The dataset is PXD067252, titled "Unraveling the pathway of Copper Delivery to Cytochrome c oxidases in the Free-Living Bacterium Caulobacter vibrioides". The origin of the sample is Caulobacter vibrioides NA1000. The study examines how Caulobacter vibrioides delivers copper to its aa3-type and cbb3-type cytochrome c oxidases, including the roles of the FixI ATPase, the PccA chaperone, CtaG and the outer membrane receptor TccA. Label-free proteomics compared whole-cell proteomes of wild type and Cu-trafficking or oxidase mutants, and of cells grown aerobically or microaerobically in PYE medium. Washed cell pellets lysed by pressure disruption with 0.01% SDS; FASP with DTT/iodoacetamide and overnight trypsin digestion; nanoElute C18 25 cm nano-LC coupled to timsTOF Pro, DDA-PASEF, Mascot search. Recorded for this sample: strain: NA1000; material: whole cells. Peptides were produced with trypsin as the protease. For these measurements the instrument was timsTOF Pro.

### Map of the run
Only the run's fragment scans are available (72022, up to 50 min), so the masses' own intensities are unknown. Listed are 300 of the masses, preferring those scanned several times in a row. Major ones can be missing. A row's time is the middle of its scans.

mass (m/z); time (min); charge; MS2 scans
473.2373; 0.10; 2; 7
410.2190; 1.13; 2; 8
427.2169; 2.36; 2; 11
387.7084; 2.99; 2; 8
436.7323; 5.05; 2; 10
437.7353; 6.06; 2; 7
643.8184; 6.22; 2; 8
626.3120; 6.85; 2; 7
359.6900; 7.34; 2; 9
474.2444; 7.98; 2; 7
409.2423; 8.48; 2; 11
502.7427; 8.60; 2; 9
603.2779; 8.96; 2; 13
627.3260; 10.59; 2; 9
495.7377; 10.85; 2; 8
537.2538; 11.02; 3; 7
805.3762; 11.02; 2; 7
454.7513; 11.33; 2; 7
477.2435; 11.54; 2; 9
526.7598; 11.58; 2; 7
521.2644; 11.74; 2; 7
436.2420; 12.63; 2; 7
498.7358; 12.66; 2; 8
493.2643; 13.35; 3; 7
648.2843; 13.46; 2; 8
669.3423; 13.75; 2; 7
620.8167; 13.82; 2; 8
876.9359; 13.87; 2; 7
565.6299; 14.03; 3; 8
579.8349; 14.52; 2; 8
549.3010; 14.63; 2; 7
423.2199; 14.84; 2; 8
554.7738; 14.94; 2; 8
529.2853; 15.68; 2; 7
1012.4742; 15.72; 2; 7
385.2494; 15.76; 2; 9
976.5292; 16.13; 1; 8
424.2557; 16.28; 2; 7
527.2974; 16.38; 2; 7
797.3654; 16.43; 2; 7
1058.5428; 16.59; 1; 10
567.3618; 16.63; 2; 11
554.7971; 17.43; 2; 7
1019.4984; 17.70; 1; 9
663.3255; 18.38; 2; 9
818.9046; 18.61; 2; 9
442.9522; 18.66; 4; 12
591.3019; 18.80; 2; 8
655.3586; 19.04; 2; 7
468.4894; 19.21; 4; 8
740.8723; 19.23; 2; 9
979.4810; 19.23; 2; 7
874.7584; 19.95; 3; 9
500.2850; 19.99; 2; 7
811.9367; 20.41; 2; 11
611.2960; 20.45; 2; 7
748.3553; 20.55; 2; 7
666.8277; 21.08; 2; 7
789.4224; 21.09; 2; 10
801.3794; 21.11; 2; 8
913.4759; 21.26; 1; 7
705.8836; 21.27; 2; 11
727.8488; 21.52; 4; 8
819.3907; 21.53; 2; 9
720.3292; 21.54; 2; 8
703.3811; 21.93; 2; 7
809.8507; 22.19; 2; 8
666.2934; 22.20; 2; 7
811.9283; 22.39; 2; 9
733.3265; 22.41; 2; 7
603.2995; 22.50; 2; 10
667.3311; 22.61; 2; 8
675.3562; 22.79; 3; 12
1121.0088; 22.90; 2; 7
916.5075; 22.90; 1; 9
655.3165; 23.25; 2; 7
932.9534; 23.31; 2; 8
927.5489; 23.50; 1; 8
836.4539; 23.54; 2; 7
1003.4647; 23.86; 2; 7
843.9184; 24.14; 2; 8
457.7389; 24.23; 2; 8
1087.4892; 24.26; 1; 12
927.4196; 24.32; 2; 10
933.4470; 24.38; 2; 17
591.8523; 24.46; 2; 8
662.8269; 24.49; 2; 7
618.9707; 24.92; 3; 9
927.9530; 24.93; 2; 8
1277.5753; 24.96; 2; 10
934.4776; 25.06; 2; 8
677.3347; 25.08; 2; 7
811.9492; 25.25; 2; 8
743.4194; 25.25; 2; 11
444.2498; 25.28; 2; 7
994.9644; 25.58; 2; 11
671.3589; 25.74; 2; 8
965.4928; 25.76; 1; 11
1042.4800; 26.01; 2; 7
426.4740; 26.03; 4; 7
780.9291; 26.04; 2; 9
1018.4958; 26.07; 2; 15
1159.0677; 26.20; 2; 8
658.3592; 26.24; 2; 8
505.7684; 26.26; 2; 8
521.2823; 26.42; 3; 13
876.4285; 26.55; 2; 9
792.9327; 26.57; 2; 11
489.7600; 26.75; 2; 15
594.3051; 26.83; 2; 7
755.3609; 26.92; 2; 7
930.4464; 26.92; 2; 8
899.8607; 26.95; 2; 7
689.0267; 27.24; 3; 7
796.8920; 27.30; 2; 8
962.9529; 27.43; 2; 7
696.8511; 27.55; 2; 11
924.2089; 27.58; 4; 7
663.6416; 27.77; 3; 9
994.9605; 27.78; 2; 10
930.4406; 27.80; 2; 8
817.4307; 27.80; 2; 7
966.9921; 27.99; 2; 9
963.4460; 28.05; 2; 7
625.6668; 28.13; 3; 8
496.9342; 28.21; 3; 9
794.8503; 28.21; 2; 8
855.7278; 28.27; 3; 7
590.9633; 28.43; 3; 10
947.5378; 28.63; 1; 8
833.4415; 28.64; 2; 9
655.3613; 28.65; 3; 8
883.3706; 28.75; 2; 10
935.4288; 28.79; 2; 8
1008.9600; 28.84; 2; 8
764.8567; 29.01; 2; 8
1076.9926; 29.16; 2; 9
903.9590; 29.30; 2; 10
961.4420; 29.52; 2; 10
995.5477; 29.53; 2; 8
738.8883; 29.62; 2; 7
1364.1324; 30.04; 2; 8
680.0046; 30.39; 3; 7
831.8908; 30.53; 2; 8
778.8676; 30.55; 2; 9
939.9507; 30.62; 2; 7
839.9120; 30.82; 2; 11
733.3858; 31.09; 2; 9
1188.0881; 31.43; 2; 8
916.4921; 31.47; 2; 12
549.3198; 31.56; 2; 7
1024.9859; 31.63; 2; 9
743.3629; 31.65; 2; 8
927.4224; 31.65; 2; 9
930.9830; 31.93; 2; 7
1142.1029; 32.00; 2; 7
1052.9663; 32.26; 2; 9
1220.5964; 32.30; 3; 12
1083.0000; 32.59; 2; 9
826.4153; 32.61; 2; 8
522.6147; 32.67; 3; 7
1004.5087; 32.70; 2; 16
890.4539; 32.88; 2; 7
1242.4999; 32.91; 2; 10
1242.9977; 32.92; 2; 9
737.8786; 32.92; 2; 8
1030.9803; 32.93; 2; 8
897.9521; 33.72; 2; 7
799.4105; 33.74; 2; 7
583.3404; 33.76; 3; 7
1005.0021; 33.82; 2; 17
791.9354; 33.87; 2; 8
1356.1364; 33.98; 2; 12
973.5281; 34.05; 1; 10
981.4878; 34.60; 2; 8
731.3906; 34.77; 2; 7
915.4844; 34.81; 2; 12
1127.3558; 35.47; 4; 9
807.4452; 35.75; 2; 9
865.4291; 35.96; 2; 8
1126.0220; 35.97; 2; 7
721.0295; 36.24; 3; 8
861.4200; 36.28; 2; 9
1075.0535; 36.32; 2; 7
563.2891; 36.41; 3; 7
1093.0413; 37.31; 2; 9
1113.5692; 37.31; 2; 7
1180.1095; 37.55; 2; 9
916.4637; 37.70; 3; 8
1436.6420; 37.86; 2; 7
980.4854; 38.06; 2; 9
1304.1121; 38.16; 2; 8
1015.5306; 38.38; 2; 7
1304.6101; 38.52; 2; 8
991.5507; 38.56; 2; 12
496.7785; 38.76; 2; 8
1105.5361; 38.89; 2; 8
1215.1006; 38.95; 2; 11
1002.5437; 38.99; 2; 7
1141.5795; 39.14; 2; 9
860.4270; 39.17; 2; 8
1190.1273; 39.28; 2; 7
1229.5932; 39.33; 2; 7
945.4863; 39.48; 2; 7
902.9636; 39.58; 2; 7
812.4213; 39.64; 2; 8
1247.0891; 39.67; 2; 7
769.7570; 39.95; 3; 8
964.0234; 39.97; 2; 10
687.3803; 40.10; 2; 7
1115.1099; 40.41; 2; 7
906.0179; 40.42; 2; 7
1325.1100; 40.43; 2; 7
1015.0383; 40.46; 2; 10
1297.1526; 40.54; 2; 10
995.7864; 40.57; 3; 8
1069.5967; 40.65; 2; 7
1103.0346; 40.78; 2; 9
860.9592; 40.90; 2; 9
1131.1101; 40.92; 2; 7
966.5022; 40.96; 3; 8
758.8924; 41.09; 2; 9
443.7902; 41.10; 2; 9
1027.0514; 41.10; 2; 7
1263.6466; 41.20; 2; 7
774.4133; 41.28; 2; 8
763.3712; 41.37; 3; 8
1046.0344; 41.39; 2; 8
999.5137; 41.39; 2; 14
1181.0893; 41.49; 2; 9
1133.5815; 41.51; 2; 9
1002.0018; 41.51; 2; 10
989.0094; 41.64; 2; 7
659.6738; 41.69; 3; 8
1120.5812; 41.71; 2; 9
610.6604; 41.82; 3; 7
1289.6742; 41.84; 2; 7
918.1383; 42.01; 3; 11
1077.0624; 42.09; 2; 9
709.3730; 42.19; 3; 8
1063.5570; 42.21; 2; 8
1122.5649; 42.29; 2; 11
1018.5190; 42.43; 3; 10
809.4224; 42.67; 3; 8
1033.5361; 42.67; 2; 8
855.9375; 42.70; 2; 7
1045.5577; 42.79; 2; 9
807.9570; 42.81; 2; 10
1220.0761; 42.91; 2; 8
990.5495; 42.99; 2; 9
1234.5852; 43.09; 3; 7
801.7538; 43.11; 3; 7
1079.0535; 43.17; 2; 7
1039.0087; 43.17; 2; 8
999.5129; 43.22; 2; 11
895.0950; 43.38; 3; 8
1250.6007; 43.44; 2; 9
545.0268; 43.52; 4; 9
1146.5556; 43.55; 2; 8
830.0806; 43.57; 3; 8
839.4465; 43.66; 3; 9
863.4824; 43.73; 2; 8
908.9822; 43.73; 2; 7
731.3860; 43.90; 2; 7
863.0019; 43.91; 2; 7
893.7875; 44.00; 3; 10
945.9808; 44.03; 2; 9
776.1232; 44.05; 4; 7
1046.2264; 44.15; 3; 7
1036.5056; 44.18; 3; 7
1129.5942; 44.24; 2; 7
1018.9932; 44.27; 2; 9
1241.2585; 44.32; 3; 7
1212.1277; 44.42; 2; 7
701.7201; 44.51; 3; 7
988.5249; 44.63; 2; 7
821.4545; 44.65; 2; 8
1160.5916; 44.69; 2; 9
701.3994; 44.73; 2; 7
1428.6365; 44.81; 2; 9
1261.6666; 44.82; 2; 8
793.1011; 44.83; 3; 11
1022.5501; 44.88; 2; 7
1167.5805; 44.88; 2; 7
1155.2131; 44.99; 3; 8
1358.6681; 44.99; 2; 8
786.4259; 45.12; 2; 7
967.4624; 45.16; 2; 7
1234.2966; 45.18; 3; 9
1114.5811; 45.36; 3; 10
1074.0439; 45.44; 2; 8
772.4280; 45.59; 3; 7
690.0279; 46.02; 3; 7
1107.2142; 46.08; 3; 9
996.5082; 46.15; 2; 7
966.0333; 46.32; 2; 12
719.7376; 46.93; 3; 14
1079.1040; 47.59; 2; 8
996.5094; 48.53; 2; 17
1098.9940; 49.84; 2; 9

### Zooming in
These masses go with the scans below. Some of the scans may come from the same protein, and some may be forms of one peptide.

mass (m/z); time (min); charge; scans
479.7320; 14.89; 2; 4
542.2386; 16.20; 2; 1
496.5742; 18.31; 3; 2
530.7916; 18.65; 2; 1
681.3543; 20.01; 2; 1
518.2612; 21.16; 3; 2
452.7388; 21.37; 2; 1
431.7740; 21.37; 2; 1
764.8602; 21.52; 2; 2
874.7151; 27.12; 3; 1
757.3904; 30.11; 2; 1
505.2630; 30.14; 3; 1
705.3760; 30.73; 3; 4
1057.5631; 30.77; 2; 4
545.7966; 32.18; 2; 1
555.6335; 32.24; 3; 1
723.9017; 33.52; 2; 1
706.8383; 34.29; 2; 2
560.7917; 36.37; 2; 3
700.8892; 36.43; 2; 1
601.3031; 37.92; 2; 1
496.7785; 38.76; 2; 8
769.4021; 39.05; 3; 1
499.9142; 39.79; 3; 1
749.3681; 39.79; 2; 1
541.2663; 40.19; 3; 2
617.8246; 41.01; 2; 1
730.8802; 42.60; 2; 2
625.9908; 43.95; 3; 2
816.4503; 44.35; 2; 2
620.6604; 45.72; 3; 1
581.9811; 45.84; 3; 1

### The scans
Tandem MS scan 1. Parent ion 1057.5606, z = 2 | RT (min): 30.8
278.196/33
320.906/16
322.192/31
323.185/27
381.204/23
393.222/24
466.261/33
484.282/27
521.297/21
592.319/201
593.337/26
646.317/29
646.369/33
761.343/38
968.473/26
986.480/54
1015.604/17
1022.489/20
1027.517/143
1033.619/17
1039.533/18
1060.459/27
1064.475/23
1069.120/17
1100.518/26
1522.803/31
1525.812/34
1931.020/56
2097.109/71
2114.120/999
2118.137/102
Assigned peaks:
* 484.28 = y4
* 1100.52 = y10
* 1522.80 = y14
* 322.19 = b3 +LAH
* 393.22 = b4 +A
* 592.32 = b7 +AGA
* 968.47 = y9-NH3
* 2114.12 = parent
Candidates, best first:
1. LAHAAGAPVLLDGC[Carbamidomethyl]QGVVHTK (confidence 0.90)
From: Cysteine desulfurase (CCNA_01936, A0A0H3CAQ0)

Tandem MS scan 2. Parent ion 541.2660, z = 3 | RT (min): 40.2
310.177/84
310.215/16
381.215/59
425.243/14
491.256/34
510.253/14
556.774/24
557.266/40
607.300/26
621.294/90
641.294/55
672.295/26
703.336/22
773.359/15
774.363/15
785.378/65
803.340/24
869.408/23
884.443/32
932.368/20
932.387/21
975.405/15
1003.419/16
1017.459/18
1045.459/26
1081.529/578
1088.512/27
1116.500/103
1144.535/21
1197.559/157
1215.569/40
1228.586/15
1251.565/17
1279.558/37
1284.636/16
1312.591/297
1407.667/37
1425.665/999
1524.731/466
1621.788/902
Assigned peaks:
* 310.18 = y2 +YK
* 381.22 = y3 +A
* 510.25 = y4 +E
* 641.29 = y5 +M
* 869.41 = y7 +LD
* 1197.56 = y10 +DGR
* 1312.59 = y11 +D
* 1425.67 = y12 +L
* 1524.73 = y13 +V
* 310.22 = b3 +PVL
* 425.24 = b4 +D
* 491.26 = b9++
* 556.77 = b10++ +M
* 621.29 = b11++ +E
* 1407.67 = y12-H2O
* 1621.79 = parent
Candidates, best first:
1. PVLDDGRLDMEAYK (confidence 0.99)
From: Cysteine desulfurase (CCNA_01936, A0A0H3CAQ0)

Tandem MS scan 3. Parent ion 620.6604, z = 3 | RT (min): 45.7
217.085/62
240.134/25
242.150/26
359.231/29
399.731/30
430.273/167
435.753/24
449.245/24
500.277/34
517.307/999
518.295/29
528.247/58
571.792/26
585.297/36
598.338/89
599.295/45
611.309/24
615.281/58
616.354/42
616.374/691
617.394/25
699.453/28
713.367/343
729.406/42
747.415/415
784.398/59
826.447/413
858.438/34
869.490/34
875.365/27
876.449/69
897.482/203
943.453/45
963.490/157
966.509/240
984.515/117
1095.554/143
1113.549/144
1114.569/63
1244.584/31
Assigned peaks:
* 430.27 = y4
* 517.31 = y5 +S
* 616.37 = y6 +V
* 747.42 = y7 +M
* 876.45 = y8 +E
* 963.49 = y9 +S
* 242.15 = b3 +AGL
* 598.34 = b6 +KPM
* 713.37 = b7 +D
* 826.45 = b8 +L
* 897.48 = b9 +A
* 449.25 = b9++
* 984.52 = b10 +S
* 1113.55 = b11 +E
* 1244.58 = b12 +M
* 500.28 = y5-NH3
* 729.41 = y7-H2O
* 858.44 = y8-H2O
* 966.51 = b10-H2O
* 1095.55 = b11-H2O
* 869.49 = a9
* 528.25 = PMDLA internal
* 615.28 = PMDLAS internal
Candidates, best first:
1. AGLKPMDLASEMVSALAR (confidence 0.99)
From: Ubiquinone biosynthesis protein COQ9 (CCNA_03405, A0A0H3CD66)

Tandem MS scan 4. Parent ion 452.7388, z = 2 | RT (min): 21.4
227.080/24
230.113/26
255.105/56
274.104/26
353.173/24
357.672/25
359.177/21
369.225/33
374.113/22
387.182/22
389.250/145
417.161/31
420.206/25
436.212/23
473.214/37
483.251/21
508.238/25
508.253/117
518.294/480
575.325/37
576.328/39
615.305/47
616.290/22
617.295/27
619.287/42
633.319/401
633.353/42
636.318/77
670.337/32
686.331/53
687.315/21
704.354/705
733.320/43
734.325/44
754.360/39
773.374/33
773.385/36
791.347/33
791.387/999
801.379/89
Assigned peaks:
* 389.25 = y3 +TLR
* 518.29 = y4 +E
* 633.32 = y5 +D
* 704.35 = y6 +A
* 791.39 = y7 +S
* 387.18 = b4
* 615.31 = y5-H2O
* 616.29 = y5-NH3
* 773.37 = y7-H2O
* 274.10 = SAD internal
* 417.16 = ADET internal
Candidates, best first:
1. LSADETLR (confidence 0.99)
From: GT1/WbuB-like N-acetyl-L-fucosamine transferase (CCNA_03998, A0A0H3IZA3)

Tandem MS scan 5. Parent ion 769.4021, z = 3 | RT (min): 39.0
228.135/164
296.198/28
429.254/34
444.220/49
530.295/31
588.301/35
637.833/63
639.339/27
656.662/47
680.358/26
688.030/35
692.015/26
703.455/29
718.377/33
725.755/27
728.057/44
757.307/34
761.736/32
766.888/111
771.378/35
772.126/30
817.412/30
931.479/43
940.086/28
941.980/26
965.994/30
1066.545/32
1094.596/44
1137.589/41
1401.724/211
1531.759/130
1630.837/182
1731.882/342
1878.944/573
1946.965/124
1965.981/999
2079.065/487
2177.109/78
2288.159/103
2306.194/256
Assigned peaks:
* 637.83 = y11++
* 1531.76 = y14 +EGA
* 1630.84 = y15 +V
* 1731.88 = y16 +T
* 1878.94 = y17 +F
* 1965.98 = y18 +S
* 2079.07 = y19 +L
* 228.14 = b3 +GAV
* 2306.19 = parent
Candidates, best first:
1. GAVLSFTVEGAHAHDIAQVLDR (confidence 0.90)
From: Cysteine desulfurase (CCNA_01936, A0A0H3CAQ0)

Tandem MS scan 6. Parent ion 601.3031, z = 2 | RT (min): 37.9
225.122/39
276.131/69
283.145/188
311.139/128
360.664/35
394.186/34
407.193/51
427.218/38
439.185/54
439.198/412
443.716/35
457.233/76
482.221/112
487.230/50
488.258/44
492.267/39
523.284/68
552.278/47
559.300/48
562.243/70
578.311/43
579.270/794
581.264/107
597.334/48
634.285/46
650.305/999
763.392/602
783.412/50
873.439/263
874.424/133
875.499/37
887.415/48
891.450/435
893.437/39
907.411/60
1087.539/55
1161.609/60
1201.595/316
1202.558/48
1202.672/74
Assigned peaks: nothing assigned
Candidates, best first: no peptide assigned

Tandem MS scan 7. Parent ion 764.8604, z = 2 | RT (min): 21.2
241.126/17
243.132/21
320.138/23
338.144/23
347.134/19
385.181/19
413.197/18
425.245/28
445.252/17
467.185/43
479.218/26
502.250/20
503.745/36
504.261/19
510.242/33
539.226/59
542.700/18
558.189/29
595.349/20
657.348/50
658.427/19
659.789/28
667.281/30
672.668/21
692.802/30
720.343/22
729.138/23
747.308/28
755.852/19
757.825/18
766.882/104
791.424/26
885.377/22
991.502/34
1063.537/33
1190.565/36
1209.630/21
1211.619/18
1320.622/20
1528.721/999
Assigned peaks:
* 445.25 = y4
* 791.42 = y7 +FAQ
* 991.50 = y9 +EA
* 1320.62 = y12 +EEA
* 338.14 = b3 +HAE
* 467.19 = b4 +E
* 667.28 = b6 +AE
* 885.38 = b8 +AF
* 320.14 = b3-H2O
* 755.85 = parent-H2O++
* 1528.72 = parent
Candidates, best first:
1. HAEEAEAFAQAQAR (confidence 0.90)
From: Methyl-accepting chemotaxis protein (CCNA_02364, A0A0H3CBW6)

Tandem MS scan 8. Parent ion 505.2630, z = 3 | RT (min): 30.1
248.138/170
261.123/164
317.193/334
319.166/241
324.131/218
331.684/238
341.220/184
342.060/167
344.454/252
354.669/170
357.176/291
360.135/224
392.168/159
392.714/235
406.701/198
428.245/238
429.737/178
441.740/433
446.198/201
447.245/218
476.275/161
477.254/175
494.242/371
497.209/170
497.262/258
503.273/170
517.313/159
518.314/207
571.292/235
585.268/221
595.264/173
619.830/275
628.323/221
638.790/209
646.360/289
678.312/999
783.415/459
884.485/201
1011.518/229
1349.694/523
Assigned peaks:
* 517.31 = y4
* 646.36 = y5 +E
* 783.42 = y6 +H
* 441.74 = y7++ +V
* 1011.52 = y8 +E
* 619.83 = y11++ +VGA
* 497.26 = y8-H2O++
* 1349.69 = y12-NH3
* 248.14 = a2
* 357.18 = VGAE internal
Candidates, best first:
1. FQVGAEVHELQTR (confidence 0.99)
From: Methyl-accepting chemotaxis protein (CCNA_02364, A0A0H3CBW6)

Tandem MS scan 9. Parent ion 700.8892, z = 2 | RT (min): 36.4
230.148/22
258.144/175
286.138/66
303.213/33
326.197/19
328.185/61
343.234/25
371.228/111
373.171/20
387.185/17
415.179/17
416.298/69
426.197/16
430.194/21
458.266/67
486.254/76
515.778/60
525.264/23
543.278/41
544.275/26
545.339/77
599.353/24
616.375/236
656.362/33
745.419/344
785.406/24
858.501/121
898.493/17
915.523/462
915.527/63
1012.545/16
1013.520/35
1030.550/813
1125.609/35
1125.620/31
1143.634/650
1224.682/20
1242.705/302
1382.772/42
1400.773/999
Assigned peaks:
* 303.21 = y2 +KR
* 416.30 = y3 +L
* 545.34 = y4 +E
* 616.38 = y5 +A
* 745.42 = y6 +E
* 858.50 = y7 +L
* 915.53 = y8 +G
* 458.27 = y8++
* 1030.55 = y9 +D
* 515.78 = y9++
* 1143.63 = y10 +I
* 1242.71 = y11 +V
* 258.14 = b3 +SAV
* 371.23 = b4 +I
* 486.25 = b5 +D
* 543.28 = b6 +G
* 656.36 = b7 +L
* 785.41 = b8 +E
* 599.35 = y5-NH3
* 898.49 = y8-NH3
* 1012.55 = y9-H2O
* 1013.52 = y9-NH3
* 1125.62 = y10-H2O
* 1224.68 = y11-H2O
* 525.26 = b6-H2O
* 230.15 = a3
* 343.23 = a4
* 1400.77 = parent
* 286.14 = IDG internal
* 328.19 = VID internal
* 415.18 = DGLE internal
Candidates, best first:
1. SAVIDGLEAELKR (confidence 0.99)
From: GT1/WbuB-like N-acetyl-L-fucosamine transferase (CCNA_03998, A0A0H3IZA3)

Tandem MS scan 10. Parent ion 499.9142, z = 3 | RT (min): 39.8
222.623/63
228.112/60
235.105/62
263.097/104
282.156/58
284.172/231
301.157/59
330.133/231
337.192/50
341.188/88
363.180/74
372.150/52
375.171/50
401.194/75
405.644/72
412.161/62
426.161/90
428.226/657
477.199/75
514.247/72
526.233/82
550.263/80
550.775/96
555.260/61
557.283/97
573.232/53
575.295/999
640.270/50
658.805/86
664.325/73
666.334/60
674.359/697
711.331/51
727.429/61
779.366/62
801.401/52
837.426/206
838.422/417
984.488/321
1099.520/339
Assigned peaks:
* 284.17 = y2 +HK
* 341.19 = y3 +G
* 428.23 = y4 +S
* 575.30 = y5 +F
* 674.36 = y6 +V
* 837.43 = y7 +Y
* 984.49 = y8 +F
* 1099.52 = y9 +D
* 550.26 = y9++
* 514.25 = b5
* 557.28 = y5-H2O
* 235.11 = FS internal
* 477.20 = DVDF internal
Candidates, best first:
1. ALDVDFYVFSGHK (confidence 0.99)
From: Cysteine desulfurase (CCNA_01936, A0A0H3CAQ0)

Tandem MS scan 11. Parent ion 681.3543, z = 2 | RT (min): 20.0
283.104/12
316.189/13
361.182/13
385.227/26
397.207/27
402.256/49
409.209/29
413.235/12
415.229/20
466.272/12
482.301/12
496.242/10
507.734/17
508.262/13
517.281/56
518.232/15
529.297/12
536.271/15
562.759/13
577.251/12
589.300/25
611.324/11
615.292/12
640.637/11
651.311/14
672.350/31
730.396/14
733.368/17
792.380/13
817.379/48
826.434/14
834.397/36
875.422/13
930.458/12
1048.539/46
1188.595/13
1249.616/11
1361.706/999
Assigned peaks:
* 402.26 = y3 +ARR
* 517.28 = y4 +D
* 733.37 = y6 +TD
* 834.40 = y7 +T
* 1048.54 = y9 +TL
* 589.30 = y10++ +E
* 730.40 = b7
* 385.23 = y3-NH3
* 615.29 = y5-NH3
* 817.38 = y7-NH3
* 930.46 = y8-NH3
* 397.21 = b4-H2O
* 672.35 = parent-H2O++
* 1361.71 = parent
Candidates, best first:
1. IAETLTTDDARR (confidence 0.99)
From: tRNA N6-adenosine threonylcarbamoyltransferase (tsaD, Q9ABZ9)

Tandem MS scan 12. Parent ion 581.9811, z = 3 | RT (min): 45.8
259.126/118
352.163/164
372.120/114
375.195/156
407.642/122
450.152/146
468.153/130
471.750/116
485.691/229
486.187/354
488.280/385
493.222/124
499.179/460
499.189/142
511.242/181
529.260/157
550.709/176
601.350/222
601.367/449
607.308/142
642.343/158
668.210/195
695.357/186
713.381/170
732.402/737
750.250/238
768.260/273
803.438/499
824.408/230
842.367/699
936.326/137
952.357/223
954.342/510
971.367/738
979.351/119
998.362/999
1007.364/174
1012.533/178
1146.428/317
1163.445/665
Assigned peaks:
* 375.20 = y3 +EAR
* 488.28 = y4 +L
* 601.37 = y5 +L
* 732.40 = y6 +M
* 803.44 = y7 +A
* 529.26 = b5
* 642.34 = b6 +L
* 713.38 = b7 +A
* 1012.53 = b10 +EVA
* 511.24 = b5-H2O
* 824.41 = b8-H2O
Candidates, best first:
1. QGLETLAEVAMLLEAR (confidence 0.99)
From: GT1/WbuB-like N-acetyl-L-fucosamine transferase (CCNA_03998, A0A0H3IZA3)

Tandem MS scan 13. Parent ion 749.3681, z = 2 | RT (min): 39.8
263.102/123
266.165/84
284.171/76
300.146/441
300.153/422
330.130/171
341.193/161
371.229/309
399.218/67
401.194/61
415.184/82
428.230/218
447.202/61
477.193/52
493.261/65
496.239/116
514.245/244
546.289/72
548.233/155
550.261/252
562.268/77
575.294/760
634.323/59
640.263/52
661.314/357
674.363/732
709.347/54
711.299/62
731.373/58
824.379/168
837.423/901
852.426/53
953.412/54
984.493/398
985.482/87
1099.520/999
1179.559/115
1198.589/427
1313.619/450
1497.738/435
Same neutral mass as scan 10, in a different charge state and at about the same time. Recurring here: scan 10's y3, y4, y5, y6, y7, y8, y9 and y9++.
Assigned peaks:
* 284.17 = y2 +HK
* 341.19 = y3 +G
* 428.23 = y4 +S
* 575.29 = y5 +F
* 674.36 = y6 +V
* 837.42 = y7 +Y
* 984.49 = y8 +F
* 1099.52 = y9 +D
* 550.26 = y9++
* 1198.59 = y10 +V
* 1313.62 = y11 +D
* 300.15 = b3 +ALD
* 399.22 = b4 +V
* 514.25 = b5 +D
* 661.31 = b6 +F
* 824.38 = b7 +Y
* 496.24 = b5-H2O
* 371.23 = a4
* 1497.74 = parent
* 263.10 = DF internal
* 330.13 = DVD internal
Candidates, best first:
1. ALDVDFYVFSGHK (confidence 0.99)
From: Cysteine desulfurase (CCNA_01936, A0A0H3CAQ0)

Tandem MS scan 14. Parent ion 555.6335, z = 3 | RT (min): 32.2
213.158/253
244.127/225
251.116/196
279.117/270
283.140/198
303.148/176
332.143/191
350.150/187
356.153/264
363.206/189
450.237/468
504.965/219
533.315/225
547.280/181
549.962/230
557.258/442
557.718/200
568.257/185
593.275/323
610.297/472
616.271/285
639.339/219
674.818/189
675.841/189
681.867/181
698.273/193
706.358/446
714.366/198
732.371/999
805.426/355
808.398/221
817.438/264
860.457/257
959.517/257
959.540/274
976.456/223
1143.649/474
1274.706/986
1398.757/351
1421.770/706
Assigned peaks:
* 450.24 = y4
* 732.37 = y7 +PNA
* 860.46 = y8 +K
* 959.54 = y9 +V
* 1143.65 = y11 +AL
* 1274.71 = y12 +M
* 1421.77 = y13 +F
* 244.13 = b2 +DK
* 593.28 = b5 +FMA
* 706.36 = b6 +L
* 805.43 = b7 +V
* 714.37 = y7-H2O
* 363.21 = a3
* 549.96 = parent-NH3+++
* 213.16 = LV internal
* 279.12 = FM internal
* 283.14 = PNA internal
* 350.15 = FMA internal
Candidates, best first:
1. DKFMALVKPNAMATK (confidence 0.99)
From: Methyl-accepting chemotaxis protein (CCNA_02364, A0A0H3CBW6)

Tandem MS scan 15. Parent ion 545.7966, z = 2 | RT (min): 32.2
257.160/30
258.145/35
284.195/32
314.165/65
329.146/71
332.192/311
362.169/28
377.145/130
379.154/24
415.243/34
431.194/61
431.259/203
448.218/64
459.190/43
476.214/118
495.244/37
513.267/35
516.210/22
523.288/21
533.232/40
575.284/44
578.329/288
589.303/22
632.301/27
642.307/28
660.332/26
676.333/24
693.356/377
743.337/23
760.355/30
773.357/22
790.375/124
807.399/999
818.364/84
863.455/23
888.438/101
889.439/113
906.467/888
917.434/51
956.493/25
Assigned peaks:
* 332.19 = y3 +GQK
* 431.26 = y4 +V
* 578.33 = y5 +F
* 693.36 = y6 +D
* 807.40 = y7 +N
* 906.47 = y8 +V
* 284.20 = b3 +ALV
* 513.27 = b5 +ND
* 660.33 = b6 +F
* 257.16 = y2-H2O
* 258.15 = y2-NH3
* 676.33 = y6-NH3
* 790.38 = y7-NH3
* 889.44 = y8-NH3
* 329.15 = VND internal
* 362.17 = DFV internal
* 377.15 = NDF internal
* 476.21 = VNDF internal
Candidates, best first:
1. ALVNDFVGQK (confidence 0.99)
From: Methylglutaconyl-CoA hydratase (CCNA_02251, A0A0H3CA75)

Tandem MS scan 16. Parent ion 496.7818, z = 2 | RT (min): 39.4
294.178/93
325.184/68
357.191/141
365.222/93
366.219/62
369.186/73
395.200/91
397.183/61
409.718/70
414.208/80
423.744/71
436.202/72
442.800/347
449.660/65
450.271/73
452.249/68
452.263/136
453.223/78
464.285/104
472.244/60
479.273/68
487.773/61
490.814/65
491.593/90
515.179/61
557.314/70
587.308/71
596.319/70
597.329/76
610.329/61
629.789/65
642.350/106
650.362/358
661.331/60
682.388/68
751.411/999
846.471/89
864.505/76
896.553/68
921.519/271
Assigned peaks:
* 294.18 = y2 +FK
* 365.22 = y3 +A
* 464.29 = y4 +V
* 650.36 = y5 +W
* 751.41 = y6 +T
* 864.51 = y7 +L
* 921.52 = y8 +G
* 846.47 = y7-H2O
* 423.74 = y7-H2O++
* 452.26 = y8-H2O++
* 325.18 = b4-H2O
* 610.33 = b6-H2O
* 487.77 = parent-H2O++
* 357.19 = WVA internal
Candidates, best first:
1. AGLTWVAFK (confidence 0.99)
From: Uncharacterized protein (CCNA_03082, A0A0H3CDW3)

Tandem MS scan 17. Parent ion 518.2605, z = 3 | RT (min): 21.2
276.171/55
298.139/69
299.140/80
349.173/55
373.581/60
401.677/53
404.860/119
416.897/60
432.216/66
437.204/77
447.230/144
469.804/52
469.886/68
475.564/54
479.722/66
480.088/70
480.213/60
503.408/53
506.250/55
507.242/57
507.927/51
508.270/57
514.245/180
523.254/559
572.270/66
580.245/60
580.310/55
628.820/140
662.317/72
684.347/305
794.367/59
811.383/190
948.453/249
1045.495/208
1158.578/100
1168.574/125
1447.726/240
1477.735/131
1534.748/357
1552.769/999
Assigned peaks: nothing assigned
Candidates, best first: unidentified

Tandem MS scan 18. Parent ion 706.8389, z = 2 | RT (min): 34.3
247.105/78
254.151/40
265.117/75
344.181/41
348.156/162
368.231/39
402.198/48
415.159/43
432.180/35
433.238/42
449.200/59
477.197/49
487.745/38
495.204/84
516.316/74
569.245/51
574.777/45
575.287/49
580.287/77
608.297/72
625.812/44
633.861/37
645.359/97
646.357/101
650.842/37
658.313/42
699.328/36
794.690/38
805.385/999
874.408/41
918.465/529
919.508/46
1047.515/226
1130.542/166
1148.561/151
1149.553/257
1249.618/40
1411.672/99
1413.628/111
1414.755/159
Assigned peaks:
* 516.32 = y4
* 645.36 = y5 +E
* 805.39 = y6 +C[Carbamidomethyl]
* 918.47 = y7 +L
* 1047.52 = y8 +E
* 1148.56 = y9 +T
* 574.78 = y9++
* 1249.62 = y10 +T
* 265.12 = b2 +YT
* 495.20 = b4 +TE
* 608.30 = b5 +L
* 1130.54 = y9-H2O
* 247.11 = b2-H2O
* 348.16 = b3-H2O
* 477.20 = b4-H2O
* 344.18 = TEL internal
Candidates, best first:
1. YTTELC[Carbamidomethyl]EELVR (confidence 0.99)
From: GT1/WbuB-like N-acetyl-L-fucosamine transferase (CCNA_03998, A0A0H3IZA3)

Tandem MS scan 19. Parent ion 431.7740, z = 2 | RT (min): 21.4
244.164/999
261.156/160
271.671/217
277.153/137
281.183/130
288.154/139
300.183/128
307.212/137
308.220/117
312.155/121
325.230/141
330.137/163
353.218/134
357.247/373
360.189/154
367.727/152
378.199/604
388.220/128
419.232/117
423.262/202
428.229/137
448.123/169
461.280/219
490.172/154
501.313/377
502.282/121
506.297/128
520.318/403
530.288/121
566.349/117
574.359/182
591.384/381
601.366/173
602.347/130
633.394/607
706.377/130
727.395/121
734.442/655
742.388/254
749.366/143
Assigned peaks:
* 244.16 = y2 +PK
* 357.25 = y3 +L
* 520.32 = y4 +Y
* 633.39 = y5 +I
* 734.44 = y6 +T
* 367.73 = y6++
* 506.30 = b4
* 601.37 = b5-H2O
* 602.35 = b5-NH3
* 423.26 = parent-NH3++
* 277.15 = IY internal
* 360.19 = TIY-H2O internal
* 378.20 = TIY internal
Candidates, best first:
1. KTIYLPK (confidence 0.99)
From: Uncharacterized protein (CCNA_03082, A0A0H3CDW3)

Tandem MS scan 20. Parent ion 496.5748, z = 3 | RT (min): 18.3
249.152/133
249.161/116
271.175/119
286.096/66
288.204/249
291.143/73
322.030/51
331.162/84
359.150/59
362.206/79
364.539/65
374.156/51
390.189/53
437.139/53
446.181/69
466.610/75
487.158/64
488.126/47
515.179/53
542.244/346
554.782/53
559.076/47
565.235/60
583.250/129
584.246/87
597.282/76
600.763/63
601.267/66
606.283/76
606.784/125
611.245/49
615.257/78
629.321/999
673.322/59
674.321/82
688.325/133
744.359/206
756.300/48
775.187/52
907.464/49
Assigned peaks:
* 288.20 = y2 +LR
* 629.32 = y5 +PED
* 542.24 = y9++
* 606.28 = y10++ +K
* 744.36 = b6
* 600.76 = b10++
* 271.18 = y2-NH3
* 597.28 = y10-H2O++
* 249.16 = a2
* 331.16 = KDS internal
* 601.27 = b10++ 13C
Candidates, best first:
1. LYKDSHDPEDLR (confidence 0.90)
From: tRNA N6-adenosine threonylcarbamoyltransferase (tsaD, Q9ABZ9)

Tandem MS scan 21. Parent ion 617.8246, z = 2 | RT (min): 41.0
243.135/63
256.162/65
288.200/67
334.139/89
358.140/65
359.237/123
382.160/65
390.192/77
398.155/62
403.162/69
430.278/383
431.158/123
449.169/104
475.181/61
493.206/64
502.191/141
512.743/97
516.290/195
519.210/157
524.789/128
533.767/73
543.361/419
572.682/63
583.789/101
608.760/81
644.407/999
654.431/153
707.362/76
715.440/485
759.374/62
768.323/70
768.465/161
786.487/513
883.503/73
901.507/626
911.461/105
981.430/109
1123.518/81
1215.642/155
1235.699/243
Assigned peaks:
* 288.20 = y2 +LR
* 359.24 = y3 +A
* 430.28 = y4 +A
* 543.36 = y5 +I
* 644.41 = y6 +T
* 715.44 = y7 +A
* 786.49 = y8 +A
* 901.51 = y9 +D
* 524.79 = y10++ +F
* 334.14 = b3 +N[Deamidated]AF
* 449.17 = b4 +D
* 768.47 = y8-H2O
* 883.50 = y9-H2O
* 431.16 = b4-H2O
* 502.19 = b5-H2O
Candidates, best first:
1. N[Deamidated]AFDAATIAALR (confidence 0.99)
From: Methylglutaconyl-CoA hydratase (CCNA_02251, A0A0H3CA75)

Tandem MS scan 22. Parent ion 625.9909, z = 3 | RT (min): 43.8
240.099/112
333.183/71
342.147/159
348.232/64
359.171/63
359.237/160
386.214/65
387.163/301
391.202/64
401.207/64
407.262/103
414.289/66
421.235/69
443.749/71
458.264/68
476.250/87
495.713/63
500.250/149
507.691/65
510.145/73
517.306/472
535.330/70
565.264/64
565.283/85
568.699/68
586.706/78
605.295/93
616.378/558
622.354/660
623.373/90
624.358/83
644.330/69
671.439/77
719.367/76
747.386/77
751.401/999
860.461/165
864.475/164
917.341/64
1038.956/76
Assigned peaks:
* 359.24 = y3 +LAR
* 517.31 = y5 +SA
* 616.38 = y6 +V
* 565.28 = b11++
Candidates, best first:
1. AGLKPM[Oxidation]DLASEMVSALAR (confidence 0.50)
2. AGLKPMDLASEM[Oxidation]VSALAR (confidence 0.10)
3. another sequence or form (confidence 0.40)
Same sequence; the site is what is uncertain.
From: Ubiquinone biosynthesis protein COQ9 (CCNA_03405, A0A0H3CD66), if the peptide is right

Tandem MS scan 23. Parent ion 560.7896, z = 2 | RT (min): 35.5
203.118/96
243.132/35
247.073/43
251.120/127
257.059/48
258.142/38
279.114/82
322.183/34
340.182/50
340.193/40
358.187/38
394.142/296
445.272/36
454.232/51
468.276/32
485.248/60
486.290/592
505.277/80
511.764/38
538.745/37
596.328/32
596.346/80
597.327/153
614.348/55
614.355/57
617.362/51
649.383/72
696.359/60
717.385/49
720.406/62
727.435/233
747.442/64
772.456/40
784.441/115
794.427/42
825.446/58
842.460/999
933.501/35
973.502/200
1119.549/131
Assigned peaks:
* 486.29 = y4
* 614.35 = y5 +Q
* 727.44 = y6 +L
* 842.46 = y7 +D
* 973.50 = y8 +M
* 279.11 = b2 +FM
* 394.14 = b3 +D
* 258.14 = y2-H2O
* 468.28 = y4-H2O
* 596.35 = y5-H2O
* 597.33 = y5-NH3
* 251.12 = a2
* 243.13 = IE internal
* 247.07 = MD internal
Candidates, best first:
1. FMDLQPIEK (confidence 0.99)
From: GT1/WbuB-like N-acetyl-L-fucosamine transferase (CCNA_03998, A0A0H3IZA3)

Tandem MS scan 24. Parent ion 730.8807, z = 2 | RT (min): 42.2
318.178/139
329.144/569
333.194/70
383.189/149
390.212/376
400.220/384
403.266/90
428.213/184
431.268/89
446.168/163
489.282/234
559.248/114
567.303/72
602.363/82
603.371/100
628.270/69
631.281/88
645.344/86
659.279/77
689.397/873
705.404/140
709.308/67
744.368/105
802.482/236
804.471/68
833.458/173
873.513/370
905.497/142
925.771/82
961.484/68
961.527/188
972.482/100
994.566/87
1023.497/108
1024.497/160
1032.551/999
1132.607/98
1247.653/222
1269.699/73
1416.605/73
Assigned peaks:
* 333.19 = y2 +WK
* 390.21 = y3 +G
* 489.28 = y4 +V
* 602.36 = y5 +L
* 689.40 = y6 +S
* 802.48 = y7 +I
* 873.51 = y8 +A
* 1132.61 = y10 +VC[Carbamidomethyl]
* 1247.65 = y11 +D
* 329.14 = b4
* 428.21 = b5 +V
* 659.28 = b7 +C[Carbamidomethyl]A
* 972.48 = b10 +ISL
* 400.22 = a5
* 631.28 = a7
* 446.17 = DVC[Carbamidomethyl]A internal
Candidates, best first:
1. GGVDVC[Carbamidomethyl]AISLVGWK (confidence 0.99)
From: Uncharacterized protein (CCNA_03082, A0A0H3CDW3)

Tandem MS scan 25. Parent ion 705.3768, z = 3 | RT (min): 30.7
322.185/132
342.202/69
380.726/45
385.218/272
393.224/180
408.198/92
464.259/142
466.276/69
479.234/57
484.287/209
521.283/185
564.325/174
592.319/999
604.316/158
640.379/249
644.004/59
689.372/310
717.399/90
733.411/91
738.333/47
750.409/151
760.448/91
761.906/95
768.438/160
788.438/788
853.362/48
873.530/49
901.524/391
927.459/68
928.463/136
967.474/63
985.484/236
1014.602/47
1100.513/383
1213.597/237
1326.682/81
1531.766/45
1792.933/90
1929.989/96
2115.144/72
The same neutral mass as scan 1, in a different charge state and at about the same time. Shared peaks include that scan's b3, b4, b7, y4 and y10.
Assigned peaks:
* 385.22 = y3 +HTK
* 484.29 = y4 +V
* 640.38 = y6 +GV
* 768.44 = y7 +Q
* 928.46 = y8 +C[Carbamidomethyl]
* 985.48 = y9 +G
* 1100.51 = y10 +D
* 1213.60 = y11 +L
* 1326.68 = y12 +L
* 761.91 = y14++ +PV
* 1792.93 = y18
* 1929.99 = y19 +H
* 644.00 = y19+++
* 322.19 = b3 +LAH
* 393.22 = b4 +A
* 464.26 = b5 +A
* 521.28 = b6 +G
* 592.32 = b7 +A
* 689.37 = b8 +P
* 788.44 = b9 +V
* 901.52 = b10 +L
* 1014.60 = b11 +L
* 1531.77 = b16
* 466.28 = y4-H2O
* 967.47 = y9-H2O
* 564.33 = a7
* 760.45 = a9
* 873.53 = a10
* 342.20 = LLD internal
Candidates, best first:
1. LAHAAGAPVLLDGC[Carbamidomethyl]QGVVHTK (confidence 0.99)
From: Cysteine desulfurase (CCNA_01936, A0A0H3CAQ0)

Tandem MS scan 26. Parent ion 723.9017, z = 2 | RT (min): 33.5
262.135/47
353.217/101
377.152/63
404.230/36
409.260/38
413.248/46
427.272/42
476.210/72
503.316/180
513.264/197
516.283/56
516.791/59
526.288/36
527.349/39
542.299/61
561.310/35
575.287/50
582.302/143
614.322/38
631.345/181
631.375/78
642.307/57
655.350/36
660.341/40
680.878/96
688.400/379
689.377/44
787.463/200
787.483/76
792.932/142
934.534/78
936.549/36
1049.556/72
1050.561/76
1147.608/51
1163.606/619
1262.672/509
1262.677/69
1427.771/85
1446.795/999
Compared with scan 15, the neutral mass is about 356.21 Da heavier. The peaks in common include scan 15's b5 and b6. Shifted by that mass: scan 15's y3 to 688.40 (y6 here), y4 to 787.46 (y7 here), y5 to 934.53 (y8 here), y6 to 1049.56 (y9 here), y7 to 1163.61 (y10 here).
Assigned peaks:
* 262.14 = y2 +DK
* 503.32 = y4 +KL
* 631.38 = y5 +Q
* 688.40 = y6 +G
* 787.46 = y7 +V
* 934.53 = y8 +F
* 1049.56 = y9 +D
* 1163.61 = y10 +N
* 582.30 = y10++
* 1262.67 = y11 +V
* 513.26 = b5
* 660.34 = b6 +F
* 516.28 = y9-H2O++
* 1446.80 = parent
* 413.25 = VGQK internal
* 476.21 = VNDF internal
* 1050.56 = y9 13C
Candidates, best first:
1. ALVNDFVGQKLDK (confidence 0.99)
From: Methylglutaconyl-CoA hydratase (CCNA_02251, A0A0H3CA75)

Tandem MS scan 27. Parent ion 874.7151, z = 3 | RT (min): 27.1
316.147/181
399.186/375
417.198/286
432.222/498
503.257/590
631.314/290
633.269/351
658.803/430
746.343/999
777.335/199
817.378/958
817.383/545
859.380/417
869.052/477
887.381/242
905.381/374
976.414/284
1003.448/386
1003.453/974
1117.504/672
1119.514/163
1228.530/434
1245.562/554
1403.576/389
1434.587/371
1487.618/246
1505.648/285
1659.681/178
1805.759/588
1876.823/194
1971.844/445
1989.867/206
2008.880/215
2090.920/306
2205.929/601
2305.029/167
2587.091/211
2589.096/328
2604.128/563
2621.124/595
Assigned peaks:
* 432.22 = y3 +EQR
* 503.26 = y4 +A
* 631.31 = y5 +Q
* 746.34 = y6 +D
* 817.38 = y7 +A
* 1003.45 = y8 +W
* 1117.50 = y9 +N
* 1245.56 = y11 +GA
* 658.80 = y12++ +A
* 859.38 = y16++
* 1989.87 = y19 +SGQ
* 2090.92 = y20 +T
* 2205.93 = y21 +D
* 2305.03 = y22 +V
* 417.20 = b4
* 633.27 = b6 +DT
* 777.34 = b8 +SG
* 905.38 = b9 +Q
* 976.41 = b10 +A
* 1434.59 = b15
* 1505.65 = b16 +A
* 1805.76 = b18 +NW
* 1876.82 = b19 +A
* 1228.53 = y11-NH3
* 1971.84 = y19-H2O
* 399.19 = b4-H2O
* 887.38 = b9-H2O
* 1487.62 = b16-H2O
* 869.05 = parent-NH3+++
Candidates, best first:
1. SETVDTSGQASDQAGANWADQAEQR (confidence 0.99)
From: Ubiquinone biosynthesis protein COQ9 (CCNA_03405, A0A0H3CD66)

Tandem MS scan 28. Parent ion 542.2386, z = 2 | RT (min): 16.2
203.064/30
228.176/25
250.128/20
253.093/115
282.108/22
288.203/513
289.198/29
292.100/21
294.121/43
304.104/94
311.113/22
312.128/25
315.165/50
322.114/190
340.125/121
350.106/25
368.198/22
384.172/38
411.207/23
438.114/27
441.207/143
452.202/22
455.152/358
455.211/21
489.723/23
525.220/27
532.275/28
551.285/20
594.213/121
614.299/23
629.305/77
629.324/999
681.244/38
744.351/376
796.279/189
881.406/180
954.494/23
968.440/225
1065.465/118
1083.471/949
Relative to scan 20, this peptide measures about 404.24 Da lighter. Shared peaks include that scan's y2 and y5. Shifted by that mass: scan 20's b6 to 340.13 (b3 here).
Assigned peaks:
* 288.20 = y2 +LR
* 532.28 = y4 +ED
* 629.32 = y5 +P
* 315.17 = y5++
* 744.35 = y6 +D
* 881.41 = y7 +H
* 441.21 = y7++
* 968.44 = y8 +S
* 203.06 = b2 +DS
* 340.13 = b3 +H
* 455.15 = b4 +D
* 681.24 = b6 +PE
* 796.28 = b7 +D
* 322.11 = b3-H2O
* 312.13 = a3
* 1083.47 = parent
* 253.09 = HD internal
* 455.21 = PEDL internal
Candidates, best first:
1. DSHDPEDLR (confidence 0.99)
From: tRNA N6-adenosine threonylcarbamoyltransferase (tsaD, Q9ABZ9)

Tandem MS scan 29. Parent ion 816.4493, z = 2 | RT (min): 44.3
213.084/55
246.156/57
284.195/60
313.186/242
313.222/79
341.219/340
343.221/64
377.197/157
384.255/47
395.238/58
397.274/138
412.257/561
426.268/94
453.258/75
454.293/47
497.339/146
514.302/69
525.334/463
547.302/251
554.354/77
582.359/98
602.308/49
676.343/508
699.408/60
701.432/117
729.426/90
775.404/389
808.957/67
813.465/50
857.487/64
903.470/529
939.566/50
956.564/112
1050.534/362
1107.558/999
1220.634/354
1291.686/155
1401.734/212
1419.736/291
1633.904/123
Assigned peaks:
* 246.16 = y2 +AR
* 377.20 = y3 +M
* 547.30 = y5 +GL
* 676.34 = y6 +E
* 775.40 = y7 +V
* 903.47 = y8 +Q
* 1050.53 = y9 +F
* 1107.56 = y10 +G
* 1220.63 = y11 +L
* 1291.69 = y12 +A
* 1419.74 = y13 +Q
* 341.22 = b3 +VLQ
* 412.26 = b4 +A
* 525.33 = b5 +L
* 582.36 = b6 +G
* 729.43 = b7 +F
* 857.49 = b8 +Q
* 956.56 = b9 +V
* 602.31 = y11-NH3++
* 1401.73 = y13-H2O
* 313.22 = a3
* 701.43 = a7
* 313.19 = LQA internal
* 426.27 = LQAL internal
Candidates, best first:
1. VLQALGFQVEGLMAR (confidence 0.99)
From: Arylamine N-acetyltransferase (CCNA_01634, A0A0H3C732)

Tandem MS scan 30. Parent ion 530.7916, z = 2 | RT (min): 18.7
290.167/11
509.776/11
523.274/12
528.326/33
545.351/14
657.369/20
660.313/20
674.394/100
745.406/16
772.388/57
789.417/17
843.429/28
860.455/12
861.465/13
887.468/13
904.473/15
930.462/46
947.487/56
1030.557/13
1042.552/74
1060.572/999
Relative to scan 4, the neutral mass is about 156.11 Da heavier. Shifted by that mass: scan 4's y3 to 545.35 (y4 here), y4 to 674.39 (y5 here), y5 to 789.42 (y6 here), y6 to 860.46 (y7 here), y7 to 947.49 (y8 here).
Assigned peaks:
* 545.35 = y4
* 674.39 = y5 +E
* 789.42 = y6 +D
* 860.46 = y7 +A
* 947.49 = y8 +S
* 528.33 = y4-NH3
* 657.37 = y5-NH3
* 772.39 = y6-NH3
* 843.43 = y7-NH3
* 930.46 = y8-NH3
* 1060.57 = parent
Candidates, best first:
1. LSADETLRR (confidence 0.99)
From: GT1/WbuB-like N-acetyl-L-fucosamine transferase (CCNA_03998, A0A0H3IZA3)

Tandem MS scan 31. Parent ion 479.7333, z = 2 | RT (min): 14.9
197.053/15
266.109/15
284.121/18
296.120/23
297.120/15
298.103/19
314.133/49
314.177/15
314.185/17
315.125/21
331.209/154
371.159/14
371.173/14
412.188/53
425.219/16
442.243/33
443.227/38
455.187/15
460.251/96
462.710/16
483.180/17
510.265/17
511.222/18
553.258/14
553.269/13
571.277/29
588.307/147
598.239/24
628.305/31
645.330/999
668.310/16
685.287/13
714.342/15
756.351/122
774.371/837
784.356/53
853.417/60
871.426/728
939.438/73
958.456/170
Assigned peaks:
* 331.21 = y3 +GVR
* 460.25 = y4 +E
* 588.31 = y5 +Q
* 645.33 = y6 +G
* 774.37 = y7 +E
* 871.43 = y8 +P
* 314.13 = b3 +SPE
* 371.16 = b4 +G
* 685.29 = b7 +QEG
* 784.36 = b8 +V
* 314.19 = y3-NH3
* 442.24 = y4-H2O
* 443.23 = y4-NH3
* 571.28 = y5-NH3
* 628.31 = y6-NH3
* 756.35 = y7-H2O
* 853.42 = y8-H2O
* 296.12 = b3-H2O
* 958.46 = parent
* 284.12 = PEG internal
Candidates, best first:
1. SPEGQEGVR (confidence 0.99)
From: Methylglutaconyl-CoA hydratase (CCNA_02251, A0A0H3CA75)

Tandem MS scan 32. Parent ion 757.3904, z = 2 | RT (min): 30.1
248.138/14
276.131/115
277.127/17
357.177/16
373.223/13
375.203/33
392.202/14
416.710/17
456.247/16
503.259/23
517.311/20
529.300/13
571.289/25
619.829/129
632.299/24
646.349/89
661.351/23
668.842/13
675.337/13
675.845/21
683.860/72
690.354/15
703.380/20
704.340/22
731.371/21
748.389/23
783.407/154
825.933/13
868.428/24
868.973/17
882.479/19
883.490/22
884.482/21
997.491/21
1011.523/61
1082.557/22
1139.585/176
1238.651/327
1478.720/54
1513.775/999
Same neutral mass as scan 8, at another charge and at about the same time. The peaks in common include that scan's y4, y5, y6, y8 and y11++.
Assigned peaks:
* 517.31 = y4
* 646.35 = y5 +E
* 783.41 = y6 +H
* 392.20 = y6++
* 882.48 = y7 +V
* 1011.52 = y8 +E
* 1082.56 = y9 +A
* 1139.59 = y10 +G
* 1238.65 = y11 +V
* 619.83 = y11++
* 683.86 = y12++ +Q
* 276.13 = b2 +FQ
* 375.20 = b3 +V
* 503.26 = b5 +GA
* 632.30 = b6 +E
* 731.37 = b7 +V
* 868.43 = b8 +H
* 997.49 = b9 +E
* 675.34 = y12-NH3++
* 248.14 = a2
* 703.38 = a7
* 748.39 = parent-H2O++
* 1513.78 = parent
* 357.18 = VGAE internal
Candidates, best first:
1. FQVGAEVHELQTR (confidence 0.99)
From: Methyl-accepting chemotaxis protein (CCNA_02364, A0A0H3CBW6)

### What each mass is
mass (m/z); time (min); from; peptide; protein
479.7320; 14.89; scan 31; SPEGQEGVR; Methylglutaconyl-CoA hydratase (A0A0H3CA75)
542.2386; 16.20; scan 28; DSHDPEDLR; tsaD
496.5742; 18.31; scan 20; LYKDSHDPEDLR; tsaD
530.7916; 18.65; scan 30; LSADETLRR; GT1/WbuB-like N-acetyl-L-fucosamine transferase (A0A0H3IZA3)
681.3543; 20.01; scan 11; IAETLTTDDARR; tsaD
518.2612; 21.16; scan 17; unlabelled; -
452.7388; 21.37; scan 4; LSADETLR; GT1/WbuB-like N-acetyl-L-fucosamine transferase (A0A0H3IZA3)
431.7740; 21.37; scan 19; KTIYLPK; Uncharacterized protein (A0A0H3CDW3)
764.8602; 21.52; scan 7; HAEEAEAFAQAQAR; Methyl-accepting chemotaxis protein (A0A0H3CBW6)
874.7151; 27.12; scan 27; SETVDTSGQASDQAGANWADQAEQR; Ubiquinone biosynthesis protein COQ9 (A0A0H3CD66)
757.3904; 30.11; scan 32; FQVGAEVHELQTR; Methyl-accepting chemotaxis protein (A0A0H3CBW6)
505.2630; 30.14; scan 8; FQVGAEVHELQTR; Methyl-accepting chemotaxis protein (A0A0H3CBW6)
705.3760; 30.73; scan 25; LAHAAGAPVLLDGC[Carbamidomethyl]QGVVHTK; Cysteine desulfurase (A0A0H3CAQ0)
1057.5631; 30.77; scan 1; LAHAAGAPVLLDGC[Carbamidomethyl]QGVVHTK; Cysteine desulfurase (A0A0H3CAQ0)
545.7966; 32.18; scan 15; ALVNDFVGQK; Methylglutaconyl-CoA hydratase (A0A0H3CA75)
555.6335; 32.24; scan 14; DKFMALVKPNAMATK; Methyl-accepting chemotaxis protein (A0A0H3CBW6)
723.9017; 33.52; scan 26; ALVNDFVGQKLDK; Methylglutaconyl-CoA hydratase (A0A0H3CA75)
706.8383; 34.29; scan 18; YTTELC[Carbamidomethyl]EELVR; GT1/WbuB-like N-acetyl-L-fucosamine transferase (A0A0H3IZA3)
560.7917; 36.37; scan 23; FMDLQPIEK; GT1/WbuB-like N-acetyl-L-fucosamine transferase (A0A0H3IZA3)
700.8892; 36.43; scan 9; SAVIDGLEAELKR; GT1/WbuB-like N-acetyl-L-fucosamine transferase (A0A0H3IZA3)
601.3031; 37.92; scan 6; unlabelled; -
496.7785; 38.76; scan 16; AGLTWVAFK; Uncharacterized protein (A0A0H3CDW3)
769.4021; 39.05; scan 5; GAVLSFTVEGAHAHDIAQVLDR; Cysteine desulfurase (A0A0H3CAQ0)
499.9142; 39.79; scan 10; ALDVDFYVFSGHK; Cysteine desulfurase (A0A0H3CAQ0)
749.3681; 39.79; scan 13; ALDVDFYVFSGHK; Cysteine desulfurase (A0A0H3CAQ0)
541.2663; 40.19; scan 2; PVLDDGRLDMEAYK; Cysteine desulfurase (A0A0H3CAQ0)
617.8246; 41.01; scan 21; N[Deamidated]AFDAATIAALR; Methylglutaconyl-CoA hydratase (A0A0H3CA75)
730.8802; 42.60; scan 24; GGVDVC[Carbamidomethyl]AISLVGWK; Uncharacterized protein (A0A0H3CDW3)
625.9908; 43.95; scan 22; AGLKPM[Oxidation]DLASEMVSALAR (uncertain); Ubiquinone biosynthesis protein COQ9 (A0A0H3CD66), if the peptide is right
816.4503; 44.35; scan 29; VLQALGFQVEGLMAR; Arylamine N-acetyltransferase (A0A0H3C732)
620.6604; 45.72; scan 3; AGLKPMDLASEMVSALAR; Ubiquinone biosynthesis protein COQ9 (A0A0H3CD66)
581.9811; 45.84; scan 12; QGLETLAEVAMLLEAR; GT1/WbuB-like N-acetyl-L-fucosamine transferase (A0A0H3IZA3)

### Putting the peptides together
- Scans 1, 2, 5, 10, 13 and 25: 4 peptides of Cysteine desulfurase (CCNA_01936, A0A0H3CAQ0). These scans cover residues 147-160, 191-211, 216-228 and 334-355 of its 408 residues.
- Scans 3 and 27: 2 peptides of Ubiquinone biosynthesis protein COQ9 (CCNA_03405, A0A0H3CD66). These scans cover residues 2-26 and 203-220 of its 225 residues. Scan 22 may belong here too.
- Scans 4, 9, 12, 18, 23 and 30: 6 peptides of GT1/WbuB-like N-acetyl-L-fucosamine transferase (CCNA_03998, A0A0H3IZA3). These scans cover residues 34-44, 255-270, 300-308, 382-390 and 407-419 of its 422 residues.
- Scans 7, 8, 14 and 32: 3 peptides of Methyl-accepting chemotaxis protein (CCNA_02364, A0A0H3CBW6). These scans cover residues 89-103, 415-428 and 724-736 of its 781 residues.
- Scans 11, 20 and 28: 3 peptides of tRNA N6-adenosine threonylcarbamoyltransferase (tsaD, Q9ABZ9). These scans cover residues 232-243 and 267-278 of its 367 residues.
- Scans 15, 21, 26 and 31: 4 peptides of Methylglutaconyl-CoA hydratase (CCNA_02251, A0A0H3CA75). These scans cover residues 43-54, 231-243 and 259-267 of its 279 residues.
- Scans 16, 19 and 24: 3 peptides of Uncharacterized protein (CCNA_03082, A0A0H3CDW3). These scans cover residues 122-130 and 205-225 of its 250 residues.